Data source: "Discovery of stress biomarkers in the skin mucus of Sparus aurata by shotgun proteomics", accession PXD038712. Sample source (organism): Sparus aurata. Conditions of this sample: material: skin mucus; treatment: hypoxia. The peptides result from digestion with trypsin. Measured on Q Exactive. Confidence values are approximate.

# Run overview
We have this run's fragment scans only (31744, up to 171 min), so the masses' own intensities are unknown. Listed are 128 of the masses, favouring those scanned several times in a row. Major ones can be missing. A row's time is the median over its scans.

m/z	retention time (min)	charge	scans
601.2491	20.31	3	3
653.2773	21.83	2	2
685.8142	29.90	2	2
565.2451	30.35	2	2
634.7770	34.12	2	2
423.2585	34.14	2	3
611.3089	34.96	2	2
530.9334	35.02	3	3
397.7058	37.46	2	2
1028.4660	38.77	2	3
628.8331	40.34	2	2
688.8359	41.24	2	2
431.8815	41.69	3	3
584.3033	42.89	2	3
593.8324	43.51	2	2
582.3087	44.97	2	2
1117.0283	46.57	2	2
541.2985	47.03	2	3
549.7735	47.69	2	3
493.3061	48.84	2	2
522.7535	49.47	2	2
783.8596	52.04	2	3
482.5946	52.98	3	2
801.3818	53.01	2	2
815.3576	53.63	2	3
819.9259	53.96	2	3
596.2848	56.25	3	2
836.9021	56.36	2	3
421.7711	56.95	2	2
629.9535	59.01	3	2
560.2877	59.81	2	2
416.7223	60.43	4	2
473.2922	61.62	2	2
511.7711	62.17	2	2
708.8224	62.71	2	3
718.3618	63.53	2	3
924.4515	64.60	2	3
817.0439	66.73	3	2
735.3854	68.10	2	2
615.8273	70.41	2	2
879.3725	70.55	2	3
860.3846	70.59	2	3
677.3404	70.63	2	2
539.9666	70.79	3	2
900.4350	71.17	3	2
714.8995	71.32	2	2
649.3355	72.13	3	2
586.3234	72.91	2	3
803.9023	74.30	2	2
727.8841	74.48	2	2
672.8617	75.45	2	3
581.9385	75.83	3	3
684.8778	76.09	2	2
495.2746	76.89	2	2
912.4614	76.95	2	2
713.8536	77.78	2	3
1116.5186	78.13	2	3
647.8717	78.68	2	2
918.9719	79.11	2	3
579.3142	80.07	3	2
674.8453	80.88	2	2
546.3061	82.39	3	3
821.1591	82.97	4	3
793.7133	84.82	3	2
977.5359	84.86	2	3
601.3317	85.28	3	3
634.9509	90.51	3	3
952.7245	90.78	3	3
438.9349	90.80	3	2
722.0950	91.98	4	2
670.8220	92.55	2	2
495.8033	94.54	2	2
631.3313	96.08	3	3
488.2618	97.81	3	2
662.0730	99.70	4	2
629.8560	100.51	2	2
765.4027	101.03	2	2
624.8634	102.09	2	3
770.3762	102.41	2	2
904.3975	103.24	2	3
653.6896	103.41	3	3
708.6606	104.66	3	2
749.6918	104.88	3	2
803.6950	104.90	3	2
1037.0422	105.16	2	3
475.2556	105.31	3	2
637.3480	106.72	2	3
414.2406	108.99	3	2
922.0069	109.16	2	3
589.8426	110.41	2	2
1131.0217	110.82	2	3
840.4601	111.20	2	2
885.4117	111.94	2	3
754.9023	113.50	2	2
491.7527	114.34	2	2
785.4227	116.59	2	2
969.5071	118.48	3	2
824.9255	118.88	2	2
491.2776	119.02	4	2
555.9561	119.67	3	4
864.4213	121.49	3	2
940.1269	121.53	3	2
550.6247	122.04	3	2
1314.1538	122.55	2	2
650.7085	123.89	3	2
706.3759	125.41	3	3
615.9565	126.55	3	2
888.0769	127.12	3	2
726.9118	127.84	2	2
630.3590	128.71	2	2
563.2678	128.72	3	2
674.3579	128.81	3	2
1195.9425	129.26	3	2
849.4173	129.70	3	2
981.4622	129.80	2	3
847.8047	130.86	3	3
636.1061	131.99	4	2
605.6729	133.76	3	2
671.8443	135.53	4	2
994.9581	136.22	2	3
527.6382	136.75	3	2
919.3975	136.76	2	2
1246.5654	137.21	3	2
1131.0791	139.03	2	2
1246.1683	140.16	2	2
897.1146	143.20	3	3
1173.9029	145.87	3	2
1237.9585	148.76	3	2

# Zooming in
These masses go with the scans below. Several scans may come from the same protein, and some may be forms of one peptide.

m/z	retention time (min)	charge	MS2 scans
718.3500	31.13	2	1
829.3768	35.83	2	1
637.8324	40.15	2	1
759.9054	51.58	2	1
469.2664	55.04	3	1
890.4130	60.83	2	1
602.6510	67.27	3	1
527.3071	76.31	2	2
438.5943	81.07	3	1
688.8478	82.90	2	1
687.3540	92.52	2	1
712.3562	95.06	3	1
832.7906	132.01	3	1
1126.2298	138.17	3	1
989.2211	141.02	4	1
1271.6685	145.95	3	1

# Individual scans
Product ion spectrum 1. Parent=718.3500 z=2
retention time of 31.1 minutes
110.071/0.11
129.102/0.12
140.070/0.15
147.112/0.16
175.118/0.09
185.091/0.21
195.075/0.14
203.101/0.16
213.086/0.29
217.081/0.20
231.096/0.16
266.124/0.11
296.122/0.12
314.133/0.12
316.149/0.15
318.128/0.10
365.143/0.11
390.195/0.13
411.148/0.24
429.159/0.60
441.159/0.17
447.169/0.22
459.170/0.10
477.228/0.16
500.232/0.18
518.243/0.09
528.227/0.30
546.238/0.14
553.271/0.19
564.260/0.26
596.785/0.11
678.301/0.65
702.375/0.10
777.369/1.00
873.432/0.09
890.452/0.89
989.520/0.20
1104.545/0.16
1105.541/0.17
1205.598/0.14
Top candidate: ETTDVIVNSSNEK (0.99)
Peak annotations: 129.102 (y1-H2O); 147.112 (y1); 203.101 (a2); 213.086 (b2-H2O); 217.081 (int TD); 231.096 (b2); 314.133 (b3-H2O); 316.149 (int TDV); 318.128 (int TTD); 390.195 (y3); 429.159 (b4-H2O); 447.169 (b4); 477.228 (y4); 518.243 (a5); 528.227 (b5-H2O); 546.238 (b5); 564.260 (y5); 678.301 (y6); 777.369 (y7); 873.432 (y8-NH3); 890.452 (y8); 989.520 (y9); 1104.545 (y10); 1105.541 (y10 isotope); 1205.598 (y11)

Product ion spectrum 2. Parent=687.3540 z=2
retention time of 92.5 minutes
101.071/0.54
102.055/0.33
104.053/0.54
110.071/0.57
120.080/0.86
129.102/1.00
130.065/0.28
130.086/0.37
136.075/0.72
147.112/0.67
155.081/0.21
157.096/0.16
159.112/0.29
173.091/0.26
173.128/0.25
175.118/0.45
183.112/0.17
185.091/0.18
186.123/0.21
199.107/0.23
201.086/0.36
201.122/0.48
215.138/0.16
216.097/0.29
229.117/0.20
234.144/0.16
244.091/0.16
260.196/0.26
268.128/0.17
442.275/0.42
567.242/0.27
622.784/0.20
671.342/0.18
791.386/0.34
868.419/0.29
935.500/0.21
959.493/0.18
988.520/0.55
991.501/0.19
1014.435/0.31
Top candidate: TGGHLSTHLSAHR (0.65); alternatively other (0.35)
Peak annotations: 110.071 (imm(H)); 175.118 (y1); 216.097 (b3); 791.386 (b8); 991.501 (b10)

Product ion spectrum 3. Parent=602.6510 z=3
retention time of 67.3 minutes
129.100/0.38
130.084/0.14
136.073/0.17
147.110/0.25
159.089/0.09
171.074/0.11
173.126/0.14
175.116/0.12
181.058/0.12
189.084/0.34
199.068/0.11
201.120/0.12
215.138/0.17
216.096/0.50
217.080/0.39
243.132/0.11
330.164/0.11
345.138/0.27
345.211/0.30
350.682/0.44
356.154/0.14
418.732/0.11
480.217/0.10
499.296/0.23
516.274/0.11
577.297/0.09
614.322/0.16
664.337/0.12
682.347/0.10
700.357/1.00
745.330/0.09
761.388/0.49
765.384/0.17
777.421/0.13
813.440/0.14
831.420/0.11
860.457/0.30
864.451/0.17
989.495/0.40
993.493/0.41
Top candidate: SELLAHNVELPSGNPTK (0.99)
Peak annotations: 129.100 (y1-H2O); 130.084 (y1-NH3); 147.110 (y1); 189.084 (a2); 199.068 (b2-H2O); 215.138 (int EL-CO); 217.080 (b2); 243.132 (int EL); 330.164 (b3); 345.211 (y3); 350.682 (y7 2+); 356.154 (int PSGN); 480.217 (int HNVE); 516.274 (y5); 682.347 (y13 2+); 700.357 (y7); 765.384 (b7); 813.440 (y8); 864.451 (b8); 993.493 (b9)

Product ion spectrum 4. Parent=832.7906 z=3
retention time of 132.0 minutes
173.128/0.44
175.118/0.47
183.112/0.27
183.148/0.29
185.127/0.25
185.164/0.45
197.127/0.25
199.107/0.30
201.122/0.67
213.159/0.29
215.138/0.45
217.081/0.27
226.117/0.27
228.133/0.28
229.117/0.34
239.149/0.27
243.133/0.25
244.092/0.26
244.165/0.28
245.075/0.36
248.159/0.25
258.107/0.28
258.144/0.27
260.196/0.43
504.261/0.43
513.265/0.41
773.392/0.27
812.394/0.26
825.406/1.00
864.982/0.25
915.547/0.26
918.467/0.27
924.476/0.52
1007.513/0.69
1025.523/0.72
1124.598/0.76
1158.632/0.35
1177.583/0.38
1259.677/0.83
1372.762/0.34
Top candidate: VRPDELDVTVLTDQGLKDELLK (0.90)
Peak annotations: 173.128 (int VT-CO); 183.112 (int VT-H2O); 185.164 (int VL-CO); 197.127 (int LT-H2O); 201.122 (int VT); 213.159 (int VL); 215.138 (int LT); 217.081 (int TD); 226.117 (b4-NH3 2+); 229.117 (int LD); 239.149 (b2-NH3); 243.133 (int EL); 244.092 (int DQ); 245.075 (int DE); 260.196 (y2); 504.261 (b9-H2O 2+); 513.265 (b9 2+); 825.406 (b7); 915.547 (y8); 924.476 (b8); 1007.513 (b9-H2O); 1025.523 (b9); 1124.598 (b10); 1158.632 (y10); 1259.677 (y11); 1372.762 (y12)

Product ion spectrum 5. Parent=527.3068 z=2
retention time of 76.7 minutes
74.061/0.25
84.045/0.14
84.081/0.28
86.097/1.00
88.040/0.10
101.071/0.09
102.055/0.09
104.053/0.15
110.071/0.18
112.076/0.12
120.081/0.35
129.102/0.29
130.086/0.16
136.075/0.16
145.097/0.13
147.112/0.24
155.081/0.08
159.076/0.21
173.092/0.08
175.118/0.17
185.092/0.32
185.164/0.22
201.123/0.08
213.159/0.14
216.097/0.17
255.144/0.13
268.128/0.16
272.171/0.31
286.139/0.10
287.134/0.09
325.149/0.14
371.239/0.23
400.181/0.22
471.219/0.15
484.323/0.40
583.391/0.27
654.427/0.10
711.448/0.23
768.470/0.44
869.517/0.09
Top candidate: SPSQVGLPLR (0.85); alternatively other (0.15)
Peak annotations: 84.045 (imm(Q-NH3)); 86.097 (imm(L/I)); 101.071 (imm(Q)); 175.118 (y1); 185.092 (b2); 400.181 (b4); 654.427 (y6); 869.517 (y8)

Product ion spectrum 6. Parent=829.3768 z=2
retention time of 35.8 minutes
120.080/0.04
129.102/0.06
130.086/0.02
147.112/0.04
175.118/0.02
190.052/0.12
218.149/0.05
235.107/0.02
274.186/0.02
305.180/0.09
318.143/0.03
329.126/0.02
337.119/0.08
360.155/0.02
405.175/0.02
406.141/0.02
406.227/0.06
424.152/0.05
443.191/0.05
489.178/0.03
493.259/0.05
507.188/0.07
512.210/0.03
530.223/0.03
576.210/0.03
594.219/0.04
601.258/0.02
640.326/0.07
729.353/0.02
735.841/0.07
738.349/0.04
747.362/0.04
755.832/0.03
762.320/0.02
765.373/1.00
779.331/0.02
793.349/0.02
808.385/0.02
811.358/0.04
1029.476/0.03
Top candidate: ADPAC(+57.02)IHIC(+57.02)GESQAK selected as M+1 (0.85); alternatively other (0.15)
Peak annotations: 129.102 (y1-H2O); 130.086 (y1-NH3); 147.112 (y1); 218.149 (y2); 735.841 (y13 2+); 779.331 (y7); 793.349 (y14 2+); 1029.476 (y9)

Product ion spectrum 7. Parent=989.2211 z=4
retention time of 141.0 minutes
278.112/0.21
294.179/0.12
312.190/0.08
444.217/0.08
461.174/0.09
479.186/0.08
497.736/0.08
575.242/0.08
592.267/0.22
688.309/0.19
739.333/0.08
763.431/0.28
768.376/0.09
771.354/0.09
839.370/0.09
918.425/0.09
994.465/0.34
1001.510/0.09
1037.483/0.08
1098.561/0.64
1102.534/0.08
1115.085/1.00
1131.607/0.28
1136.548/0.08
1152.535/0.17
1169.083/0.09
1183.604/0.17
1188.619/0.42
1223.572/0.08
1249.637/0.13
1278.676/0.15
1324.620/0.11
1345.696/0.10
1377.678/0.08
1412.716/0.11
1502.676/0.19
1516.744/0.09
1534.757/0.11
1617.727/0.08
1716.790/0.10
Top candidate: TKDDDIPLTWDAMPANTTSQAFPITAGTPEYTEVEK (0.90)
Peak annotations: 294.179 (int PLT-H2O); 312.190 (int PLT); 497.736 (y8 2+); 688.309 (b6); 768.376 (y6); 994.465 (y8); 1037.483 (b19 2+); 1152.535 (y10); 1223.572 (y11); 1324.620 (y12); 1502.676 (b13); 1516.744 (y14-H2O); 1534.757 (y14); 1716.790 (b32-H2O 2+)
Likely also present: NYSNIFPPSATLHLSNIPPSVVEDDLK, charge 3, m/z 989.84; its peaks: 278.112 (b2); 479.186 (b4); 592.267 (b5); 739.333 (b6); 1001.510 (y9); 1098.561 (y10); 1412.716 (y13)

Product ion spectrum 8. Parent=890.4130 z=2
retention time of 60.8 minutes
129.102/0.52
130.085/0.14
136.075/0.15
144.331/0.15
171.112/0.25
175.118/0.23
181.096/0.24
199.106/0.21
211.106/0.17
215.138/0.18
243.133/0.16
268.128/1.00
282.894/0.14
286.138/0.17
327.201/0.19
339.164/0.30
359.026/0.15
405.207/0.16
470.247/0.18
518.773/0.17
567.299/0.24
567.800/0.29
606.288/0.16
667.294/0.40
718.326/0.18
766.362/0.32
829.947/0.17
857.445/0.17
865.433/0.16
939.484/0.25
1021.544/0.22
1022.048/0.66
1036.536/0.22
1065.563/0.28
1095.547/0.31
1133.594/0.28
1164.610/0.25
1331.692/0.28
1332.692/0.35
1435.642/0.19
Top candidate: LSDQDNNQVVC(+57.02)QFGR (0.90)
Peak annotations: 175.118 (y1); 667.294 (y5); 766.362 (y6); 865.433 (y7)

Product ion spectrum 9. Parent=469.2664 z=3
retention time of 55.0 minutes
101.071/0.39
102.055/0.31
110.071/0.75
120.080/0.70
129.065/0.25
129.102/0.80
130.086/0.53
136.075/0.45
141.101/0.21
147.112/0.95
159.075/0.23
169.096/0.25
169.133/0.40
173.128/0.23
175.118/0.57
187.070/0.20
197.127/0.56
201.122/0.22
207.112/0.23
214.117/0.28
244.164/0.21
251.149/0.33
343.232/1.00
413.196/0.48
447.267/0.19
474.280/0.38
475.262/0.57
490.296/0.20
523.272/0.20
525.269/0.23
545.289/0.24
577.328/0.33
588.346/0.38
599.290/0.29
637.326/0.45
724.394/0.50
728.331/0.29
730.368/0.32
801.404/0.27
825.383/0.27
Top candidate: QILHLAGQSDPVK (0.90)
Peak annotations: 101.071 (a1); 110.071 (imm(H)); 129.102 (y1-H2O); 130.086 (y1-NH3); 147.112 (y1); 343.232 (y3); 474.280 (b4-H2O); 475.262 (b4-NH3); 523.272 (b10-H2O 2+); 545.289 (y5); 588.346 (b5-NH3); 730.368 (y7); 801.404 (y8)

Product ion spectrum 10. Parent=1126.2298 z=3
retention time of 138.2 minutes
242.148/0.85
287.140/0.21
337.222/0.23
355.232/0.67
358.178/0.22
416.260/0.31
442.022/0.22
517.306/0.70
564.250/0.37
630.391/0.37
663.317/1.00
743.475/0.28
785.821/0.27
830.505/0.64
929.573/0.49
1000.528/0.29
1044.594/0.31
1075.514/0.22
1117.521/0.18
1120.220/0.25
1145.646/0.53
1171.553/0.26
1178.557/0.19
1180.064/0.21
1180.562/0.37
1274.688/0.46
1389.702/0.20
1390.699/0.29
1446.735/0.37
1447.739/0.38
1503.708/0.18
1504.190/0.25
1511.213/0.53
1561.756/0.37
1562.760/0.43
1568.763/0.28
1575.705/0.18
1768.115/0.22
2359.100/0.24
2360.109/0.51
Top candidate: QLLPGGQSHVPLSDQQEDGDETDVSLITGALR selected as M+1 (0.90)
Peak annotations: 242.148 (b2); 337.222 (b3-H2O); 355.232 (b3); 416.260 (y4); 517.306 (y5); 564.250 (int PGGQSH); 630.391 (y6); 743.475 (y7); 830.505 (y8); 929.573 (y9); 1044.594 (y10); 1120.220 (prec-NH3 3+); 1145.646 (y11); 1171.553 (y22-NH3 2+); 1180.064 (y22 2+); 1180.562 (y22 2+ isotope); 1274.688 (y12); 1389.702 (y13); 1390.699 (y13 isotope); 1446.735 (y14); 1447.739 (y14 isotope); 1511.213 (y29 2+); 1561.756 (y15); 1562.760 (y15 isotope); 2359.100 (y22); 2360.109 (y22 isotope)

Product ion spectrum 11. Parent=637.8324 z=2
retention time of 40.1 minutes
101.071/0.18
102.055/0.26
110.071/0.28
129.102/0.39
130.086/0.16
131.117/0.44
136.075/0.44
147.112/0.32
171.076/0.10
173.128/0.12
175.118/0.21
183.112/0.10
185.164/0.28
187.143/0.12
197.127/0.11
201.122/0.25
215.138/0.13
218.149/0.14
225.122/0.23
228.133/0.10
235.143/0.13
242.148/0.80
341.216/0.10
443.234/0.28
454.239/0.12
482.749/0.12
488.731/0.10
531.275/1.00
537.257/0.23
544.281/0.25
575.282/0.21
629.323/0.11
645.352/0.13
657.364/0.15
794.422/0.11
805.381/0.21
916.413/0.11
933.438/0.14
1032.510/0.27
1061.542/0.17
Top candidate: LQVQC(+57.02)ANIEAK selected as M+1 (0.90)
Peak annotations: 101.071 (imm(Q)); 102.055 (imm(E)); 129.102 (y1-H2O); 130.086 (y1-NH3); 147.112 (y1); 201.122 (y2-NH3); 218.149 (y2); 225.122 (b2-NH3); 242.148 (b2); 341.216 (b3); 645.352 (y6); 805.381 (y7); 916.413 (y8-NH3); 933.438 (y8); 1032.510 (y9)

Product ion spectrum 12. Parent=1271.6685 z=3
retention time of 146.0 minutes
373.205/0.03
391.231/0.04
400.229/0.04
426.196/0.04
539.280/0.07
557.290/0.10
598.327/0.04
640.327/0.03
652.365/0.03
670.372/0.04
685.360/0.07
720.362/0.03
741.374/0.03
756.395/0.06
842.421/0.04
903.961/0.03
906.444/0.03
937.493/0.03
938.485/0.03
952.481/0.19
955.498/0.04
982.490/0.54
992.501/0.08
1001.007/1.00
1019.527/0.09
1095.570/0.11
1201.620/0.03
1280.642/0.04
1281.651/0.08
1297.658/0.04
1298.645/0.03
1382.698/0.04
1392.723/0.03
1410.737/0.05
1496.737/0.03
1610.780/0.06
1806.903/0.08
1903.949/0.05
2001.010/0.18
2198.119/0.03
Top candidate: ESLNIIGDISATTISTPVPPPVNNTWIPEASPTPQR (0.90)
Peak annotations: 373.205 (int ISAT); 391.231 (int PVPP); 400.229 (y3); 426.196 (b4-H2O); 539.280 (b5-H2O); 557.290 (b5); 598.327 (y5); 652.365 (b6-H2O); 670.372 (b6); 685.360 (y6); 756.395 (y7); 842.421 (b8); 903.961 (y16 2+); 937.493 (b9-H2O); 938.485 (b9-NH3); 952.481 (y17 2+); 955.498 (b9); 982.490 (y9); 992.501 (y18-NH3 2+); 1001.007 (y18 2+); 1095.570 (y10); 1281.651 (y11); 1297.658 (b13-H2O); 1298.645 (b13-NH3); 1382.698 (y12); 1410.737 (b14-H2O); 1496.737 (y13); 1610.780 (y14); 1806.903 (y16); 1903.949 (y17); 2001.010 (y18)

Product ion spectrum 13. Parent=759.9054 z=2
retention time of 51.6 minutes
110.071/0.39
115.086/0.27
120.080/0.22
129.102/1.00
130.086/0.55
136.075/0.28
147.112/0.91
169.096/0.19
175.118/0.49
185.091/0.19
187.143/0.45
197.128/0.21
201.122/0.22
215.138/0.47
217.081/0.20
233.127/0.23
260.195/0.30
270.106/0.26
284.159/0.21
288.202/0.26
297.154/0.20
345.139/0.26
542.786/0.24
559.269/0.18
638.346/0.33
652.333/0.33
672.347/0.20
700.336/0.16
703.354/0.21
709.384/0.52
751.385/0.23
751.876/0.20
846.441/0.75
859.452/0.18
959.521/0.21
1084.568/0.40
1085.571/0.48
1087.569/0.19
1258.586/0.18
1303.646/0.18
Top candidate: LTSEQIHAGYSALK selected as M+1 (0.99)
Peak annotations: 110.071 (imm(H)); 129.102 (y1-H2O); 130.086 (y1-NH3); 136.075 (imm(Y)); 147.112 (y1); 187.143 (a2); 197.128 (b2-H2O); 215.138 (b2); 217.081 (int SE); 260.195 (y2); 284.159 (b3-H2O); 345.139 (int SEQ); 559.269 (b5); 638.346 (y6); 652.333 (y12 2+); 672.347 (b6); 709.384 (y7); 846.441 (y8); 959.521 (y9); 1258.586 (b12); 1303.646 (y12)

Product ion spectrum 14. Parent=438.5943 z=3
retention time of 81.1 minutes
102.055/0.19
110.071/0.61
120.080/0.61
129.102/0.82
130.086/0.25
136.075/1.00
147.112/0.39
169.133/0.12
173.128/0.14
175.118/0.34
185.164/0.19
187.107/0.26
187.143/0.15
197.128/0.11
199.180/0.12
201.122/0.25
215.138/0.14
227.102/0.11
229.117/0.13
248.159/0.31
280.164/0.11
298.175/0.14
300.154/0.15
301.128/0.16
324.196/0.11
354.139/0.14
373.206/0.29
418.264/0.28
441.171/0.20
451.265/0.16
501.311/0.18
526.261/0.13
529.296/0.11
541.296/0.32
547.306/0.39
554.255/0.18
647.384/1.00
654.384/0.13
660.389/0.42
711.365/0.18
Top candidate: DKPSIIIEGLTK (0.99)
Peak annotations: 102.055 (imm(E)); 129.102 (y1-H2O); 130.086 (y1-NH3); 147.112 (y1); 201.122 (y4-NH3 2+); 227.102 (b2-NH3); 248.159 (y2); 280.164 (int PSI-H2O); 298.175 (int PSI); 300.154 (int IEG); 418.264 (y4); 529.296 (y5-H2O); 541.296 (b5); 547.306 (y5); 654.384 (b6); 660.389 (y6)

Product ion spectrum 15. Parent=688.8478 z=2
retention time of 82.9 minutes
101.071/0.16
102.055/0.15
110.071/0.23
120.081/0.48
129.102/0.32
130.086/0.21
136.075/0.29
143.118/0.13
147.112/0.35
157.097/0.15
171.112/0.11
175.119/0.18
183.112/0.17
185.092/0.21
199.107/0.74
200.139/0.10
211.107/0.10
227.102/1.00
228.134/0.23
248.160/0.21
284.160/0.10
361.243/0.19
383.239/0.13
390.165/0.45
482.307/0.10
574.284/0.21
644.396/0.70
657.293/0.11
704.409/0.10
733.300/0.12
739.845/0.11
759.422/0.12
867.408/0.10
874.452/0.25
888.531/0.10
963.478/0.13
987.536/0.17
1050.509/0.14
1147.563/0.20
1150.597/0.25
Top candidate: PEYLDDPSVLTK (0.99)
Peak annotations: 102.055 (imm(E)); 129.102 (y1-H2O); 130.086 (y1-NH3); 136.075 (imm(Y)); 147.112 (y1); 157.097 (int PS-CO); 185.092 (int PS); 199.107 (a2); 227.102 (b2); 248.160 (y2); 284.160 (int PSV); 361.243 (y3); 390.165 (b3); 644.396 (y6); 733.300 (b6); 759.422 (y7); 874.452 (y8); 987.536 (y9); 1150.597 (y10)

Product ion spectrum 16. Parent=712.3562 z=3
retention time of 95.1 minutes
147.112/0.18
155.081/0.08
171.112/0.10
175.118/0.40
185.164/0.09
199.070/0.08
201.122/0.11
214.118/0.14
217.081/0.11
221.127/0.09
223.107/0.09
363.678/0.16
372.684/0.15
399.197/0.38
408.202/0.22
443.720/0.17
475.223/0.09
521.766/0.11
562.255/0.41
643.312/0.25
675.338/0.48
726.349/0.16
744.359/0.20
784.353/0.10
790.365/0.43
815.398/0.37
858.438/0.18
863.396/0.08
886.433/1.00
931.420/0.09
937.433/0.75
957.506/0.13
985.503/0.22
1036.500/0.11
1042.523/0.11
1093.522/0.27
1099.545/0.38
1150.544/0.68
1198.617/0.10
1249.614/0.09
Top candidate: RGTGGVDTAAVGGVFDISNADR (0.99)
Peak annotations: 171.112 (int AV); 175.118 (y1); 199.070 (int DT-H2O); 201.122 (int IS); 214.118 (int GGV); 217.081 (int DT); 363.678 (b8-H2O 2+); 372.684 (b8 2+); 399.197 (b9-H2O 2+); 408.202 (b9 2+); 443.720 (b10 2+); 475.223 (y4); 521.766 (b12 2+); 562.255 (y5); 643.312 (b7); 675.338 (y6); 726.349 (b8-H2O); 744.359 (b8); 790.365 (y7); 815.398 (b9); 858.438 (a10); 886.433 (b10); 937.433 (y8); 957.506 (a11); 985.503 (b11); 1036.500 (y9); 1042.523 (b12); 1093.522 (y10); 1099.545 (b13); 1150.544 (y11); 1198.617 (b14); 1249.614 (y12)

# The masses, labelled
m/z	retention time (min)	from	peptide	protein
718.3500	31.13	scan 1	ETTDVIVNSSNEK	parp14rs1
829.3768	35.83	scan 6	ADPAC(+57.02)IHIC(+57.02)GESQAK selected as M+1	parp14rs1
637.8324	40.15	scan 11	LQVQC(+57.02)ANIEAK selected as M+1	nap1l4a
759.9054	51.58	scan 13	LTSEQIHAGYSALK selected as M+1	PARP2
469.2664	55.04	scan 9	QILHLAGQSDPVK	parp14rs1
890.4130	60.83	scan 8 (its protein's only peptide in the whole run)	LSDQDNNQVVC(+57.02)QFGR	dph2 (rests on one peptide)
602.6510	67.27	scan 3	SELLAHNVELPSGNPTK	tmpoa
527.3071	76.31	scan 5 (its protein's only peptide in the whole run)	SPSQVGLPLR	DTL (rests on one peptide)
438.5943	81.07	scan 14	DKPSIIIEGLTK	parp14rs1
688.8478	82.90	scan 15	PEYLDDPSVLTK	tmpoa
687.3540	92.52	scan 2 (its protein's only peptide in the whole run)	TGGHLSTHLSAHR (uncertain)	prox3, if the peptide is right (rests on one peptide)
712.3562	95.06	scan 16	RGTGGVDTAAVGGVFDISNADR	CKB
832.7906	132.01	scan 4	VRPDELDVTVLTDQGLKDELLK	tmpoa
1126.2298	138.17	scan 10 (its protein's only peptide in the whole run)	QLLPGGQSHVPLSDQQEDGDETDVSLITGALR selected as M+1	dph2 (rests on one peptide)
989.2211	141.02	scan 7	TKDDDIPLTWDAMPANTTSQAFPITAGTPEYTEVEK	parp14rs1
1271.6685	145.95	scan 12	ESLNIIGDISATTISTPVPPPVNNTWIPEASPTPQR	DNM2

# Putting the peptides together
- Scans 1, 6, 7, 9 and 14: 5 peptides of Poly [ADP-ribose] polymerase (parp14rs1, A0A671VZ19). These scans cover residues 1216-1228, 1274-1286, 1411-1425, 1480-1491 and 1584-1619 of its 1783 residues.
- Scans 3, 4 and 15: 3 peptides of Thymopoietin a (tmpoa, A0A671V601). These scans cover residues 2-13, 18-34 and 90-111 of its 603 residues.
- Scans 8 and 10: 2 peptides of 2-(3-amino-3-carboxypropyl)histidine synthase subunit 2 (dph2, A0A671TTZ1). These scans cover residues 202-216 and 388-419 of its 491 residues.